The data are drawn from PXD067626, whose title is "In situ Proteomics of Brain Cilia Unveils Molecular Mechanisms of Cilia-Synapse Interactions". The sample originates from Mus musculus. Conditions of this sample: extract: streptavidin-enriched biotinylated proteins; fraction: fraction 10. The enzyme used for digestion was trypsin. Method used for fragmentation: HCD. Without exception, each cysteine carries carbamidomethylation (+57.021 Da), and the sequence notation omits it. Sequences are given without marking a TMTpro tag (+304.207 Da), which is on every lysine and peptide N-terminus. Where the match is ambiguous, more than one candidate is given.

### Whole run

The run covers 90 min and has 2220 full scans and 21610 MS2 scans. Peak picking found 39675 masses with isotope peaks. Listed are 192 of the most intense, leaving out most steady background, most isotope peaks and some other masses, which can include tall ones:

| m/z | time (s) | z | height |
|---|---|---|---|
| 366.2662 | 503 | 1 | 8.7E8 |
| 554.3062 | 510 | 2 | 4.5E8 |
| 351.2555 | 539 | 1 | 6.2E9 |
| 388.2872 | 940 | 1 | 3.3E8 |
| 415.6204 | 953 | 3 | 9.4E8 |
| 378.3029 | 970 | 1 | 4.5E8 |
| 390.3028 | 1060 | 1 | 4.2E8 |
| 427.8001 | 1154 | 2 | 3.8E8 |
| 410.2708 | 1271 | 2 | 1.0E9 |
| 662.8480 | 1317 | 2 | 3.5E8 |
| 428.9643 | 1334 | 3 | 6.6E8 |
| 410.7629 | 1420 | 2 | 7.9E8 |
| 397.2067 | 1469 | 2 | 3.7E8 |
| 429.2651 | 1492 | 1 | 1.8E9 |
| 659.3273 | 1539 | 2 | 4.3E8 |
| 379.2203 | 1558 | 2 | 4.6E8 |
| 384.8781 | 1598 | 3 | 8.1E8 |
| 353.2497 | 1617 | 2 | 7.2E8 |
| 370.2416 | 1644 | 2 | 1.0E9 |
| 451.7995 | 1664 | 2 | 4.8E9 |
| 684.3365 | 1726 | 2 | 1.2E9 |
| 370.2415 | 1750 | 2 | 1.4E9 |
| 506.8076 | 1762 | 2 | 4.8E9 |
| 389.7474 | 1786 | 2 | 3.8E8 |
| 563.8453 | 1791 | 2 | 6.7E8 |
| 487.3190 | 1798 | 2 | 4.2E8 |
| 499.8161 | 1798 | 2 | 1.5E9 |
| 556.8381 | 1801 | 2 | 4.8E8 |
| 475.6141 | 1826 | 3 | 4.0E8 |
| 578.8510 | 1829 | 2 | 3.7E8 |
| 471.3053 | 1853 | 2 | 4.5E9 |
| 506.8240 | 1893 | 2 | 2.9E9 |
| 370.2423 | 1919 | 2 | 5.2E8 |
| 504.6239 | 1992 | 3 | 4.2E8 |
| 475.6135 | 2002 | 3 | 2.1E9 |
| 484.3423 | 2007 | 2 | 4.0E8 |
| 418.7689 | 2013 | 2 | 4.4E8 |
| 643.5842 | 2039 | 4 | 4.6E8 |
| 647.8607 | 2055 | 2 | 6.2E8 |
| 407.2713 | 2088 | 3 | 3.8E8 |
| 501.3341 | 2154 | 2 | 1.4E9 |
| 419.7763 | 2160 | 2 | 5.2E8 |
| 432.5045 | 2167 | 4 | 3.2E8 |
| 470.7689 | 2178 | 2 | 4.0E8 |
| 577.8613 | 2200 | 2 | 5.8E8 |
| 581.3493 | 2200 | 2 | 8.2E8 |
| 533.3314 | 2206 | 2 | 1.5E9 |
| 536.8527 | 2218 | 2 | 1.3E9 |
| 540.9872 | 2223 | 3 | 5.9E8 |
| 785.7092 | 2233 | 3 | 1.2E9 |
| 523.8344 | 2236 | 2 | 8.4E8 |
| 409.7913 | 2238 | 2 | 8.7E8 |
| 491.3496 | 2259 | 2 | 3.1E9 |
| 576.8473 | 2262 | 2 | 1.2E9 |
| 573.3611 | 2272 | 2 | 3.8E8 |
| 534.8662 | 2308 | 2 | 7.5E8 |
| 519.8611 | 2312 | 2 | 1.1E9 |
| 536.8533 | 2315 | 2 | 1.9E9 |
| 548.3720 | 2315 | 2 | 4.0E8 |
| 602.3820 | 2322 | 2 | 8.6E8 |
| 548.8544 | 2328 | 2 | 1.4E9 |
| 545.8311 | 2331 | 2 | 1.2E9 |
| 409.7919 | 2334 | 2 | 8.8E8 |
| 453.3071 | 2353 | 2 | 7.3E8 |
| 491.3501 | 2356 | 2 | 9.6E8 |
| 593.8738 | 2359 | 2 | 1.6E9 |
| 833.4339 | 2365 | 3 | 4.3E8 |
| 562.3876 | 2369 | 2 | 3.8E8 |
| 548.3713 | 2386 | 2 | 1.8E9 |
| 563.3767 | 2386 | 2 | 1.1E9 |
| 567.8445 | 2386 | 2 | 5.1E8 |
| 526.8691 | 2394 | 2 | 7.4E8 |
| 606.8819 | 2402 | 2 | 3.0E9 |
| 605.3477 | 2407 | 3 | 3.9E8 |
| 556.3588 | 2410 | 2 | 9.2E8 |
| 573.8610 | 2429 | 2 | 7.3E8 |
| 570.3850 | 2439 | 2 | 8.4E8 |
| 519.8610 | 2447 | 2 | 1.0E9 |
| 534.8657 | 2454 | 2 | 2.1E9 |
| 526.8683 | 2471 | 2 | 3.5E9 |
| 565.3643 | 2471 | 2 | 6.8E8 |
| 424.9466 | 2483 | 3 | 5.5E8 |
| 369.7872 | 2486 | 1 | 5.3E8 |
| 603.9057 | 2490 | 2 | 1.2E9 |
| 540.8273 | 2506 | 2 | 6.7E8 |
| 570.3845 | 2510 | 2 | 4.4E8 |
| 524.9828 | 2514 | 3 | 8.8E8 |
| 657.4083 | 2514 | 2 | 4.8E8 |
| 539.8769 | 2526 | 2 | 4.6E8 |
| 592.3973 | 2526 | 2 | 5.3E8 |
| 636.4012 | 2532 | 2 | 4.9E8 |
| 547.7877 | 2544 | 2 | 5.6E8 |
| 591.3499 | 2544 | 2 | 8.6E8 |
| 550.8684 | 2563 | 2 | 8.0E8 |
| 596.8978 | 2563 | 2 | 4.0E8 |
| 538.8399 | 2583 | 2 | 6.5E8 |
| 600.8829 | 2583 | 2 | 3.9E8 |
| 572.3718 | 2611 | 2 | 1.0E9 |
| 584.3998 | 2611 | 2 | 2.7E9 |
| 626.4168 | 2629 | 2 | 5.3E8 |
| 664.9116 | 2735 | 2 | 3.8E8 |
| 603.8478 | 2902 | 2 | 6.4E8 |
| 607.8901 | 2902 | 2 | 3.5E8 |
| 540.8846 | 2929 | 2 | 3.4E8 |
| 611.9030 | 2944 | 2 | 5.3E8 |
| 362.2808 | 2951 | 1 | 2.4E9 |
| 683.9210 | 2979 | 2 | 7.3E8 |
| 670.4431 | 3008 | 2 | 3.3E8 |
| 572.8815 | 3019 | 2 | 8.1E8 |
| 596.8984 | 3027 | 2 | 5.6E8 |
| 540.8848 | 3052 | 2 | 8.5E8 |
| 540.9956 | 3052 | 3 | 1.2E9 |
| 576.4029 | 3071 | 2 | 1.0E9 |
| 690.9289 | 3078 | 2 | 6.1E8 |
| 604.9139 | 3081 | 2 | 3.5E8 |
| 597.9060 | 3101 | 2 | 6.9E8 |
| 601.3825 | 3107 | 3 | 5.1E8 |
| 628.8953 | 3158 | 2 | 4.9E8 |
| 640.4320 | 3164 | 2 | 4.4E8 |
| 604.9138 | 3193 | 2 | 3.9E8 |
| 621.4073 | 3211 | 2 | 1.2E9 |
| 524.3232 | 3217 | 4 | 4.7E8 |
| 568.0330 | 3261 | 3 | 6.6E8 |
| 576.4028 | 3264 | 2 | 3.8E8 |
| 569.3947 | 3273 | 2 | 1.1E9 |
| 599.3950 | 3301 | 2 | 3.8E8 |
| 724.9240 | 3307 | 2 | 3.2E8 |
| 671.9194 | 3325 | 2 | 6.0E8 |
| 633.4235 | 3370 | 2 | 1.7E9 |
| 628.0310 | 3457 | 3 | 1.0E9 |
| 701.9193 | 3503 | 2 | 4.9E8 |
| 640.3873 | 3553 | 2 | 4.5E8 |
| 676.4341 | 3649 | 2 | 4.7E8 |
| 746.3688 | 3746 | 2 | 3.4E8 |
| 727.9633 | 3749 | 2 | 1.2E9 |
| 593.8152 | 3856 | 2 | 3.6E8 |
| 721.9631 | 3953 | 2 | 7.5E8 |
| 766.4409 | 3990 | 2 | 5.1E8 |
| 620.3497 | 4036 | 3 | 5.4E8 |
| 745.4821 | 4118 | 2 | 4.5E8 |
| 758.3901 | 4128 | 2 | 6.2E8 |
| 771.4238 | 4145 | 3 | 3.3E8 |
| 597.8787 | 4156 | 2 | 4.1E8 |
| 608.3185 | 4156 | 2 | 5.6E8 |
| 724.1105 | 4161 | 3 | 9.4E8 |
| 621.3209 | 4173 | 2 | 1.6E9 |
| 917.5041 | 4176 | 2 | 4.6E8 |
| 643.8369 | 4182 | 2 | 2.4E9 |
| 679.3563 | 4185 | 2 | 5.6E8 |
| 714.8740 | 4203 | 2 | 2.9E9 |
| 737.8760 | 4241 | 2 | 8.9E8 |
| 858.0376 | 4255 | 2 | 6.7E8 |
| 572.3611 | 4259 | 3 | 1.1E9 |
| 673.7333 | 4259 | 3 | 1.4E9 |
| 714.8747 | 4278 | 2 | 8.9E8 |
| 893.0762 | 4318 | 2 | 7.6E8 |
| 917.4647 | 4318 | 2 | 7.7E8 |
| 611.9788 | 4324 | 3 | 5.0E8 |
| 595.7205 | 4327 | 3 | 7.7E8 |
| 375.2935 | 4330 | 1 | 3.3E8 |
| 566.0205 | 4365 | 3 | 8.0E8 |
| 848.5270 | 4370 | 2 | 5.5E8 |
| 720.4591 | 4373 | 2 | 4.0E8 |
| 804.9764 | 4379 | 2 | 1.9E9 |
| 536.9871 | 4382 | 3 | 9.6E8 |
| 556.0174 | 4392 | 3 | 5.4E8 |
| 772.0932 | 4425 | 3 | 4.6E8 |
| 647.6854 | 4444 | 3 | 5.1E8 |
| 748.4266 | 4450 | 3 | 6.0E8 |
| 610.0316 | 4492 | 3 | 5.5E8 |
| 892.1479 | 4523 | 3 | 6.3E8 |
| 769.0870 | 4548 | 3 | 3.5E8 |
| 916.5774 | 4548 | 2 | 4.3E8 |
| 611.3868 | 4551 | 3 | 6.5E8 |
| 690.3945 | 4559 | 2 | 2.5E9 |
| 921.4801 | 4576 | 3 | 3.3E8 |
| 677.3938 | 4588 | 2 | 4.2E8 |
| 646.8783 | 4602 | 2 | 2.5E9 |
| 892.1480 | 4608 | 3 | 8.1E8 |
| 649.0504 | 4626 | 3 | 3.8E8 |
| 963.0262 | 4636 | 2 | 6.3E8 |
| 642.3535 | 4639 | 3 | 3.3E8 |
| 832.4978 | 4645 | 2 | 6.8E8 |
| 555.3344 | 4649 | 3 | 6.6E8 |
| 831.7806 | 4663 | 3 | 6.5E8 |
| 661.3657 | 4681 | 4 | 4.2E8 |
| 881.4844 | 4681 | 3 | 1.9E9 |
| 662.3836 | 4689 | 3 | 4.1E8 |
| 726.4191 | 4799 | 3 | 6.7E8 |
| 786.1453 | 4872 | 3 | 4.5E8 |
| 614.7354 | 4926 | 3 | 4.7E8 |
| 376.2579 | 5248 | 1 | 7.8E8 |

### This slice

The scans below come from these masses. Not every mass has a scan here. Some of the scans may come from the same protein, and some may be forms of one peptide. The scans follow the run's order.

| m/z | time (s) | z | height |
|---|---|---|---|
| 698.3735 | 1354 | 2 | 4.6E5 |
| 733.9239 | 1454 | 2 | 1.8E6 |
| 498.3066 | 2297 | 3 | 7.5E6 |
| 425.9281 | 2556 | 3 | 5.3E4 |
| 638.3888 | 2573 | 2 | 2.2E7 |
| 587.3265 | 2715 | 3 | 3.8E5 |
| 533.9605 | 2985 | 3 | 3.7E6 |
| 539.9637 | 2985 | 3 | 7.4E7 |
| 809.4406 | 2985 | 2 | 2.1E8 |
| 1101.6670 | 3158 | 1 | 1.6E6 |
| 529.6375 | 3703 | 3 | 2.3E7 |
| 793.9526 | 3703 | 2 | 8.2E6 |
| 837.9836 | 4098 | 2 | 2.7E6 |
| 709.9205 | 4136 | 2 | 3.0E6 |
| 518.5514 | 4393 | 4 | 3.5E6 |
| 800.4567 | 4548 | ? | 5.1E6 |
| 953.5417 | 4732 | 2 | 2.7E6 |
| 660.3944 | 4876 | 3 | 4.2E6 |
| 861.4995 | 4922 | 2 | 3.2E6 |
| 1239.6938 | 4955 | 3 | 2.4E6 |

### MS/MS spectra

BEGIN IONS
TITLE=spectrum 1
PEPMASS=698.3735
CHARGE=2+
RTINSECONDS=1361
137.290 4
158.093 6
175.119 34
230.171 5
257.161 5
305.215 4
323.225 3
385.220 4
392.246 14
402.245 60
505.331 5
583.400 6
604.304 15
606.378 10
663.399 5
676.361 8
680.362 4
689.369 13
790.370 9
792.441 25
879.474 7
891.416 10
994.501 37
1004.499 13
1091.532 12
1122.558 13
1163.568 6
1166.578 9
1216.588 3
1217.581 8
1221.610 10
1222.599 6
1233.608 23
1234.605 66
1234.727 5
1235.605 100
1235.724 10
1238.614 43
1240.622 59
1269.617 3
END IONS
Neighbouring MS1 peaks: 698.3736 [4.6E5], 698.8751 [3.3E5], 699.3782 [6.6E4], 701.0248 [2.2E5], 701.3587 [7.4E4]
Possible sequences: {"SLTGESDQVR": "confident, 99%"}
Peak assignments: y1-17 (158.093) | y1 (175.119) | y2-17 (257.161) | tag ion (305.215) | y3-17 (385.220) | b1 (392.246) | y3 (402.245) | b2 (505.331) | y5 (604.304) | b3 (606.378) | b4 (663.399) | parent-18(2+) (689.369) | y7 (790.370) | b5 (792.441) | b6 (879.474) | y8 (891.416) | b7 (994.501) | y9 (1004.499) | b8 (1122.558)

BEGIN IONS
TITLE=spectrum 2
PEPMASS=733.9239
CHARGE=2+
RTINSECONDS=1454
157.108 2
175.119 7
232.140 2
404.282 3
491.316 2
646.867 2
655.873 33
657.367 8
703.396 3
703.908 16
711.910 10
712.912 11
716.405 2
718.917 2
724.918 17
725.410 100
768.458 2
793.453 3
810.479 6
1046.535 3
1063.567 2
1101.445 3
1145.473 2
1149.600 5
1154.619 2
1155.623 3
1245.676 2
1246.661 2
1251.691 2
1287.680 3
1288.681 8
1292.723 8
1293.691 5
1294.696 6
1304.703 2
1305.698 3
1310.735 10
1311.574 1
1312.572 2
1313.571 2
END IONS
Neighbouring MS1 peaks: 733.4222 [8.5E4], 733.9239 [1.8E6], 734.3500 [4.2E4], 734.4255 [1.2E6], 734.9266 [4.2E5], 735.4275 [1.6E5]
Possible sequences: {"VSYRPTQVGR": "confident, 99%"}
Peak assignments: y1-18 (157.108) | y1 (175.119) | y2 (232.140) | b1 (404.282) | b2 (491.316) | b9(2+) (646.867) | y6 (657.367) | parent-18(2+) (724.918) | parent-17(2+) (725.410) | b4-17 (793.453) | b4 (810.479) | y9-17 (1046.535) | y9 (1063.567) | b9 (1292.723)

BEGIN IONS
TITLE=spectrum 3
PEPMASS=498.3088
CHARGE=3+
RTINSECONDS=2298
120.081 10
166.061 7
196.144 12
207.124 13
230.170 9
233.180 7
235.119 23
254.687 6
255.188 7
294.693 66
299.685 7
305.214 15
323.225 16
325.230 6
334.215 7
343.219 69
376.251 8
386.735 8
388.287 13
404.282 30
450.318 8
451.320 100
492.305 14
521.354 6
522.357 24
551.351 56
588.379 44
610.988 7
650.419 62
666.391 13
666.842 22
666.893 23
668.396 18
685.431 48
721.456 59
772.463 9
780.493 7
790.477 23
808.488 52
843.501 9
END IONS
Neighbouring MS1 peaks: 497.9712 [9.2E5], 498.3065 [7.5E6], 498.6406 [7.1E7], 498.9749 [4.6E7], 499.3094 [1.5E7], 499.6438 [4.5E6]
Possible sequences: {"VFVASPHK": "confident, 99%"}
Peak assignments: F immonium (120.081) | int PH-28 (207.124) | int PH (235.119) | y2(2+) (294.693) | tag ion (305.214) | y3(2+) (343.219) | y4(2+) (386.735) | b1 (404.282) | y1 (451.320) | parent-18(3+) (492.305) | b2 (551.351) | y2 (588.379) | b3 (650.419) | y3 (685.431) | b4 (721.456) | y4 (772.463) | a5 (780.493) | b5-18 (790.477) | b5 (808.488) | y5 (843.501)

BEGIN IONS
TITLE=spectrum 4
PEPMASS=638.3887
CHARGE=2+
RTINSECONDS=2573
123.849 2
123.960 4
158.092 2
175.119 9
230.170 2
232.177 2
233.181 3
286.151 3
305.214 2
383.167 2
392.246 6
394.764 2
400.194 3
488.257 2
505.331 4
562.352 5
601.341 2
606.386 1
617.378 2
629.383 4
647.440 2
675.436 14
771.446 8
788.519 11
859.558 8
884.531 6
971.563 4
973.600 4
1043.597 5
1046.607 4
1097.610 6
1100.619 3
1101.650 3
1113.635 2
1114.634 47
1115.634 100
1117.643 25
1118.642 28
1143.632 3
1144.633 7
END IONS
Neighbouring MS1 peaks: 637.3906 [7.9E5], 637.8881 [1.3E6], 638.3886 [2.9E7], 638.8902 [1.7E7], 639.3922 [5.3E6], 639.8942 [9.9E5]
Possible sequences: {"SLGLLANQR": "confident, 99%"}
Peak assignments: y1-17 (158.092) | y1 (175.119) | y2-17 (286.151) | tag ion (305.214) | b1 (392.246) | y3-17 (400.194) | y4 (488.257) | b2 (505.331) | b3 (562.352) | y5 (601.341) | parent-18(2+) (629.383) | a4 (647.440) | b4 (675.436) | y7 (771.446) | b5 (788.519) | b6 (859.558) | y8 (884.531) | b7 (973.600) | b8 (1101.650)

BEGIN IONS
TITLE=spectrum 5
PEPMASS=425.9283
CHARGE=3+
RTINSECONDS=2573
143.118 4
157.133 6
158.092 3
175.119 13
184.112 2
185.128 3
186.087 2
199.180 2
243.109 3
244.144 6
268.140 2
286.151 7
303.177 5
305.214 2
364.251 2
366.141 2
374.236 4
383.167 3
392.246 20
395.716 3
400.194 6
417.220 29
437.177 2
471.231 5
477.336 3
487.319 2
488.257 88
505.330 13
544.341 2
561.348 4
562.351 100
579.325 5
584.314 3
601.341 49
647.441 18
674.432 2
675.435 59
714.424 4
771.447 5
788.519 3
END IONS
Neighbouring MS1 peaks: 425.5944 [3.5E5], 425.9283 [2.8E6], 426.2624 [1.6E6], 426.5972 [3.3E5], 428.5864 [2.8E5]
Same neutral mass as scan 4, at another charge and at about the same time. Recurring here: that scan's b2, b3, b4, b5, y1, y4, y5 and y7.
Possible sequences: {"SLGLLANQR": "confident, 99%"}
Peak assignments: int LA-28 (157.133) | y1-17 (158.092) | y1 (175.119) | int LA (185.128) | int AN (186.087) | int NQ (243.109) | y2-17 (286.151) | y2 (303.177) | tag ion (305.214) | a1 (364.251) | b1 (392.246) | y3-17 (400.194) | y3 (417.220) | y4-17 (471.231) | a2 (477.336) | b2-18 (487.319) | y4 (488.257) | b2 (505.330) | b3-18 (544.341) | b3 (562.351) | y5-17 (584.314) | y5 (601.341) | a4 (647.441) | b4 (675.435) | y6 (714.424) | y7 (771.447) | b5 (788.519)

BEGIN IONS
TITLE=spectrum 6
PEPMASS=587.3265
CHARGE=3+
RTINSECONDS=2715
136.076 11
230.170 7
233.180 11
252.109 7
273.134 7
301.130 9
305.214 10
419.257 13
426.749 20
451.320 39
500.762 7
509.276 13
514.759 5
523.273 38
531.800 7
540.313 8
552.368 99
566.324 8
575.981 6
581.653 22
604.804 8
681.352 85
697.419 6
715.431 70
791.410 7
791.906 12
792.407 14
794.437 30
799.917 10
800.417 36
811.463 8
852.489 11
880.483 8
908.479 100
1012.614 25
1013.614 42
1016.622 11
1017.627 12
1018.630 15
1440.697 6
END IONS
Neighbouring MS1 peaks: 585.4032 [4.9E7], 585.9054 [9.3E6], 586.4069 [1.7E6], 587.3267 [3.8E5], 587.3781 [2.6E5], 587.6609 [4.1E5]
Possible sequences: {"NFDINHYTK": "confident, 99%"}
Peak assignments: Y immonium (136.076) | int NH (252.109) | int HY-28 (273.134) | int HY (301.130) | tag ion (305.214) | b1 (419.257) | y4(2+) (426.749) | y1 (451.320) | b6-17(2+) (514.759) | b6(2+) (523.273) | y6-17(2+) (531.800) | y6(2+) (540.313) | y2 (552.368) | b2 (566.324) | parent-17(3+) (581.653) | b7(2+) (604.804) | b3 (681.352) | y3-18 (697.419) | y3 (715.431) | b4 (794.437) | y4 (852.489) | parent(2+) (880.483) | b5 (908.479)

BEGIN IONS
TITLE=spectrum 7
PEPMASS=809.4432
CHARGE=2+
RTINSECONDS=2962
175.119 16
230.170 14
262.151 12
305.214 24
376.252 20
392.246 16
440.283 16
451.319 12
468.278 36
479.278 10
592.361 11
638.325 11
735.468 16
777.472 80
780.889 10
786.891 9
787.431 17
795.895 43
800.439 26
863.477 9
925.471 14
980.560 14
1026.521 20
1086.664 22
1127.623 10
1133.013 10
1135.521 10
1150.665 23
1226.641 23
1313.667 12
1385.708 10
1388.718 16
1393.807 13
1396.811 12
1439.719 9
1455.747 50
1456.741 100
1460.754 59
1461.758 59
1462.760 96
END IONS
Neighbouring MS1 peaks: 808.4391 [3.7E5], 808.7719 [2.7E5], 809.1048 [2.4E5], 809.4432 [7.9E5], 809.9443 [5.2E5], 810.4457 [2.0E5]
Possible sequences: {"SSLTSTVFTTGGR": "confident, 99%"}
Peak assignments: y1 (175.119) | tag ion (305.214) | b1 (392.246) | b2 (479.278) | b3 (592.361) | y6 (638.325) | parent-18(2+) (800.439) | b6-18 (863.477) | y9 (925.471) | b7 (980.560) | y10 (1026.521) | b8 (1127.623) | y12 (1226.641)

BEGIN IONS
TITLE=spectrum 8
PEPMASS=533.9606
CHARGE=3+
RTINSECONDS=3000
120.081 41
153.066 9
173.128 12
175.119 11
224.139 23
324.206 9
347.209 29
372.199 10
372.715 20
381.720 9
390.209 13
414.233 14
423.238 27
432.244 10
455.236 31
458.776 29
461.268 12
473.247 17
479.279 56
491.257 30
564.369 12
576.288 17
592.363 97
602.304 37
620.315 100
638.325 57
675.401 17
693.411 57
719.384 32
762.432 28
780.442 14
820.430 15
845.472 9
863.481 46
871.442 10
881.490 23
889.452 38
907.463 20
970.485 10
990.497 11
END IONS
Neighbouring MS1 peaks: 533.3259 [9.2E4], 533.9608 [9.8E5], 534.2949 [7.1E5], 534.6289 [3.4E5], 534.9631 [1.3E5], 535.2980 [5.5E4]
Possible sequences: unidentified

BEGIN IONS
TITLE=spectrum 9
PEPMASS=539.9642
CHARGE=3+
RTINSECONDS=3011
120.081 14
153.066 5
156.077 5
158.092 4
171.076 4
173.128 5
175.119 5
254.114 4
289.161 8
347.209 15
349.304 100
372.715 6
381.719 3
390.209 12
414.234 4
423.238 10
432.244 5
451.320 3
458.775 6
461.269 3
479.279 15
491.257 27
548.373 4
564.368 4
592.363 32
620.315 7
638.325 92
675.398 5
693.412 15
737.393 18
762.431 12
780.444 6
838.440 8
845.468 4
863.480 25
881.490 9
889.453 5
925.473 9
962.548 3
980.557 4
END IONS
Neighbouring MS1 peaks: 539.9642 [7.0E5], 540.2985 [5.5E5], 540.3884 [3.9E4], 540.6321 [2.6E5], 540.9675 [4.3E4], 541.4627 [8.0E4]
Same neutral mass as scan 7, in a different charge state. The peaks in common include scan 7's b2, b3, b7, y1, y6 and y9.
Possible sequences: {"SSLTSTVFTTGGR": "confident, 99%"}
Peak assignments: F immonium (120.081) | y1-17 (158.092) | y1 (175.119) | y3 (289.161) | y4 (390.209) | b2-18 (461.269) | b2 (479.279) | y5 (491.257) | a3 (564.368) | b3 (592.363) | y6-18 (620.315) | y6 (638.325) | b4-18 (675.398) | b4 (693.412) | y7 (737.393) | b5-18 (762.431) | b5 (780.444) | y8 (838.440) | b6-18 (863.480) | b6 (881.490) | y9 (925.473) | b7-18 (962.548) | b7 (980.557)

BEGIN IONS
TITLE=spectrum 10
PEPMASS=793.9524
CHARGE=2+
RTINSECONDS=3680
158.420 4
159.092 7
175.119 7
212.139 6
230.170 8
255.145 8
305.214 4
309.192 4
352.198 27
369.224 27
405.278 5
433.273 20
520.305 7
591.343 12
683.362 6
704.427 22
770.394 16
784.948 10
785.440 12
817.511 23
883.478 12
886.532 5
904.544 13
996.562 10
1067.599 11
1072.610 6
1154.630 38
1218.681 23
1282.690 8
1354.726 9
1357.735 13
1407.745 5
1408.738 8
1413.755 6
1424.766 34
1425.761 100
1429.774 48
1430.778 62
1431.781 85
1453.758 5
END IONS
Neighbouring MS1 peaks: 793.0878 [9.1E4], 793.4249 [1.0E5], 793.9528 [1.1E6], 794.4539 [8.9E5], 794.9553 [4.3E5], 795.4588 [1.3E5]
Possible sequences: {"QSALISWQPPR": "confident, 99%"}
Peak assignments: W immonium (159.092) | y1 (175.119) | y2-17 (255.145) | tag ion (305.214) | y3-17 (352.198) | y3 (369.224) | a1 (405.278) | b1 (433.273) | b2 (520.305) | b3 (591.343) | y5 (683.362) | b4 (704.427) | y6 (770.394) | parent-18(2+) (784.948) | parent-17(2+) (785.440) | b5 (817.511) | y7 (883.478) | b6-18 (886.532) | b6 (904.544) | y8 (996.562) | y9 (1067.599) | b7-18 (1072.610) | y10 (1154.630) | b8 (1218.681)

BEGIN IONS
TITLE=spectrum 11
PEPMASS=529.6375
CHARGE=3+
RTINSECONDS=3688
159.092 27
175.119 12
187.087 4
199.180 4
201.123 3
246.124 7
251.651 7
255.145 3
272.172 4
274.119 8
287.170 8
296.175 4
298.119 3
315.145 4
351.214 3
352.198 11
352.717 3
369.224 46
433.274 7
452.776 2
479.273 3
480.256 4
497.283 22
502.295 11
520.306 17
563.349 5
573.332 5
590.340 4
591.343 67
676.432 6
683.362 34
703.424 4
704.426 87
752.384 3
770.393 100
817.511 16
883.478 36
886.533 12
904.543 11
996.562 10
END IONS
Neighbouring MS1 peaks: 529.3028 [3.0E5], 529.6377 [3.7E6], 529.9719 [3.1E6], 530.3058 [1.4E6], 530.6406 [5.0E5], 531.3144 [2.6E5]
Same neutral mass as scan 10, at another charge and at about the same time. Recurring here: scan 10's b5, b6, y1, y3, y5, y6, y7 and y8.
Possible sequences: {"QSALISWQPPR": "confident, 99%"}
Peak assignments: W immonium (159.092) | y1 (175.119) | int IS (201.123) | int SW-28 (246.124) | y2-17 (255.145) | y2 (272.172) | int SW (274.119) | int WQ (315.145) | y3-18 (351.214) | y3-17 (352.198) | y3 (369.224) | b1 (433.274) | y4-18 (479.273) | y4-17 (480.256) | y4 (497.283) | b2-18 (502.295) | b2 (520.306) | a3 (563.349) | b3-18 (573.332) | b3 (591.343) | a4 (676.432) | y5 (683.362) | b4 (704.426) | y6-18 (752.384) | y6 (770.393) | b5 (817.511) | y7 (883.478) | b6-18 (886.533) | b6 (904.543) | y8 (996.562)

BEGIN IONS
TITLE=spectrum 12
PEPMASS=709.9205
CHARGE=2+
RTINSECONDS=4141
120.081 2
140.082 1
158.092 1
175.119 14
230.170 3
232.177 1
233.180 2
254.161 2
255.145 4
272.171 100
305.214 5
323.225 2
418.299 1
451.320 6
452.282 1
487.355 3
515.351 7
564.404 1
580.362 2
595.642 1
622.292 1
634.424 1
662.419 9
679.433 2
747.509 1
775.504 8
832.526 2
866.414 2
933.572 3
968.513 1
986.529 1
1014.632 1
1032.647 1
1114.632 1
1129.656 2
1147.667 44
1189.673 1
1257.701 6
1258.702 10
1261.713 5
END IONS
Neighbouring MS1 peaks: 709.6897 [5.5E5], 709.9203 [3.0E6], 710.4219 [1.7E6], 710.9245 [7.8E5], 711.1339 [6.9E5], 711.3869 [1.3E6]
Possible sequences: {"PIFLGTVDPR": "confident, 99%"}
Peak assignments: F immonium (120.081) | y1-17 (158.092) | y1 (175.119) | y2-18 (254.161) | y2-17 (255.145) | y2 (272.171) | tag ion (305.214) | a2 (487.355) | b2 (515.351) | a3 (634.424) | b3 (662.419) | a4 (747.509) | b4 (775.504) | b5 (832.526) | b6 (933.572) | b7-18 (1014.632) | b7 (1032.647) | b8-18 (1129.656) | b8 (1147.667)

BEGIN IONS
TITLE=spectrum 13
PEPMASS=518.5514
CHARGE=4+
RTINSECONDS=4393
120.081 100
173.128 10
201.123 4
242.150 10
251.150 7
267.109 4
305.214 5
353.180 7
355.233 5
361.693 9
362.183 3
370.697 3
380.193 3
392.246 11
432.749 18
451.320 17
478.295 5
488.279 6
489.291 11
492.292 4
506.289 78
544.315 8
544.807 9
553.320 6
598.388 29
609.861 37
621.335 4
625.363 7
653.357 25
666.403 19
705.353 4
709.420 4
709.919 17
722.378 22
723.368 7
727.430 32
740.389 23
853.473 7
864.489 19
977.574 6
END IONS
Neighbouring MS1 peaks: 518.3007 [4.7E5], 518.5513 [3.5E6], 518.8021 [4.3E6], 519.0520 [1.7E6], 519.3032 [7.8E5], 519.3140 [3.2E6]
Possible sequences: {"SNFSILQLHEFK": "confident, 99%"}
Peak assignments: F immonium (120.081) | int SI-28 (173.128) | int SI (201.123) | int LQ (242.150) | int LH (251.150) | int HE (267.109) | tag ion (305.214) | int ILQ (355.233) | int LHE-18 (362.183) | int LHE (380.193) | b1 (392.246) | y4(2+) (432.749) | y1 (451.320) | a2 (478.295) | b2-18 (488.279) | y5(2+) (489.291) | int LQLH (492.292) | b2 (506.289) | y6-18(2+) (544.315) | y6-17(2+) (544.807) | y6(2+) (553.320) | y2 (598.388) | y7(2+) (609.861) | a3 (625.363) | b3 (653.357) | y8(2+) (666.403) | y3-18 (709.420) | y9(2+) (709.919) | b4-18 (722.378) | b4-17 (723.368) | y3 (727.430) | b4 (740.389) | b5 (853.473) | y4 (864.489) | y5 (977.574)

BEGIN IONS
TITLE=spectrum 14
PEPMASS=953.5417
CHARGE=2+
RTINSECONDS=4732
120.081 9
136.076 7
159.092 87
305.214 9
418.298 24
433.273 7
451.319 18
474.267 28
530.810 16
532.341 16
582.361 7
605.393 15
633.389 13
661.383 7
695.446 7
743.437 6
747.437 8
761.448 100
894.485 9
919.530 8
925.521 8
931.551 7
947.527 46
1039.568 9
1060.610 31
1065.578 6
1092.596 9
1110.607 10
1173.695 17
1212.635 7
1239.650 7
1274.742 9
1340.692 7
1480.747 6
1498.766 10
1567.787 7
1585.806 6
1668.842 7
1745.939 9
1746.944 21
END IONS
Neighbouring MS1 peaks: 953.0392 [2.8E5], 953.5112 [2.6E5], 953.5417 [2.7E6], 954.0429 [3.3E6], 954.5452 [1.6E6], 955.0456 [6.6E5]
Possible sequences: {"QLDFQQFLMK": "leaning, 70%", "something unlisted": "doubtful, 30%"}
Peak assignments: F immonium (120.081) | tag ion (305.214) | b1 (433.273) | y1 (451.319) | y2 (582.361) | a3 (633.389) | b3 (661.383) | y3 (695.446)

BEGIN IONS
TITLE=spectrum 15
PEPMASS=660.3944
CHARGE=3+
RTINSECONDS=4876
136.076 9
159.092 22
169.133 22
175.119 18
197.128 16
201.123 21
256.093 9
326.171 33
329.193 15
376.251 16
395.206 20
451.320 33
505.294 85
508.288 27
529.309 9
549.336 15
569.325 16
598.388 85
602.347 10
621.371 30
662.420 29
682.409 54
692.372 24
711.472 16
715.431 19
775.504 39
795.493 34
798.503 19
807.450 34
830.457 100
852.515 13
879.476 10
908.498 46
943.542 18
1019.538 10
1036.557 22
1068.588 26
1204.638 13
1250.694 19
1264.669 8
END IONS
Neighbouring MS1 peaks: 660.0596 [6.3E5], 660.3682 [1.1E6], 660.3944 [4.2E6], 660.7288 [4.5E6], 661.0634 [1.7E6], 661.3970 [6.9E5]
Possible sequences: {"TYLLGTDLSIFK": "confident, 99%"}
Peak assignments: Y immonium (136.076) | y1 (451.320) | y6-17(2+) (505.294) | b2 (569.325) | y2 (598.388) | b3 (682.409) | y3 (711.472) | b4 (795.493) | y4 (798.503) | b5 (852.515) | b7 (1068.588) | b9-18 (1250.694)

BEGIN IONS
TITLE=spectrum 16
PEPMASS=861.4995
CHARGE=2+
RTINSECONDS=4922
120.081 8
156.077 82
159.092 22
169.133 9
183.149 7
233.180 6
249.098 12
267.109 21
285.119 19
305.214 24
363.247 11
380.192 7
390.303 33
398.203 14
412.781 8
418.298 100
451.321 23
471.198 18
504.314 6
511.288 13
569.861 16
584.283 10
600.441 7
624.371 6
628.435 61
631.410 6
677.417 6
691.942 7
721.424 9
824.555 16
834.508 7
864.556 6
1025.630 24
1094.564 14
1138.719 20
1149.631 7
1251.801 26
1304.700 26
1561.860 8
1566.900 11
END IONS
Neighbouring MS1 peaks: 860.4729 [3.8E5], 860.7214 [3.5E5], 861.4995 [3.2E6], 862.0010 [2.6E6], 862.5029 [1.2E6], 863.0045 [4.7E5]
Possible sequences: {"IPLPVSNILWEH": "confident, 99%"}
Peak assignments: y1 (156.077) | W immonium (159.092) | y2-18 (267.109) | y2 (285.119) | tag ion (305.214) | a1 (390.303) | int PVSN (398.203) | b1 (418.298) | y3 (471.198) | int PVSNI (511.288) | y4 (584.283) | a3 (600.441) | int PVSNIL (624.371) | b3 (628.435) | b5 (824.555) | b7 (1025.630) | y9 (1094.564) | b8 (1138.719) | b9 (1251.801) | y11 (1304.700)

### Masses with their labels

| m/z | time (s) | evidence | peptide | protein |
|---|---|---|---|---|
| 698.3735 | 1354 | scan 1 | SLTGESDQVR | Atp2b2 |
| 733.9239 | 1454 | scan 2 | VSYRPTQVGR | Tnr |
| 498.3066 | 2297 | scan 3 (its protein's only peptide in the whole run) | VFVASPHK | Cab39l (rests on one peptide) |
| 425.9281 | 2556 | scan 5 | SLGLLANQR | Vps50 |
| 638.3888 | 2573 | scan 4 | SLGLLANQR | Vps50 |
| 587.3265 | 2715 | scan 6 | NFDINHYTK | Vps50 |
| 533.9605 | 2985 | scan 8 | not assigned | - |
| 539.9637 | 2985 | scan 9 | SSLTSTVFTTGGR | Tnr |
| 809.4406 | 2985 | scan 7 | SSLTSTVFTTGGR | Tnr |
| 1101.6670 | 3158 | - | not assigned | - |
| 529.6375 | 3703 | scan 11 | QSALISWQPPR | Tnr |
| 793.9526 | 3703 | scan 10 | QSALISWQPPR | Tnr |
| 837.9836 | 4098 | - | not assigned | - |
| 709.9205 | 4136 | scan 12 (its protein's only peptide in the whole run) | PIFLGTVDPR | Aars2 (rests on one peptide) |
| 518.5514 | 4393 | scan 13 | SNFSILQLHEFK | Vps50 |
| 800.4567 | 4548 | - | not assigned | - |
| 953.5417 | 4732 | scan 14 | QLDFQQFLMK (uncertain) | Vps50, if the peptide is right |
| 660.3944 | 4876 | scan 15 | TYLLGTDLSIFK | Vps50 |
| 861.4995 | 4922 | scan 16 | IPLPVSNILWEH | Vps50 |
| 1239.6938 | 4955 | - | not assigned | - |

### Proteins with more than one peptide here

- Scans 2, 7, 9, 10 and 11: 3 peptides of Tenascin-R (Tnr, Q8BYI9). These scans cover residues 896-905, 1055-1065 and 1118-1130 of its 1358 residues.
- Scans 4, 5, 6, 13, 15 and 16: 5 peptides of Syndetin (Vps50, Q8CI71). These scans cover residues 154-162, 247-255, 397-408, 476-487 and 839-850 of its 964 residues. Scan 14 may belong here too.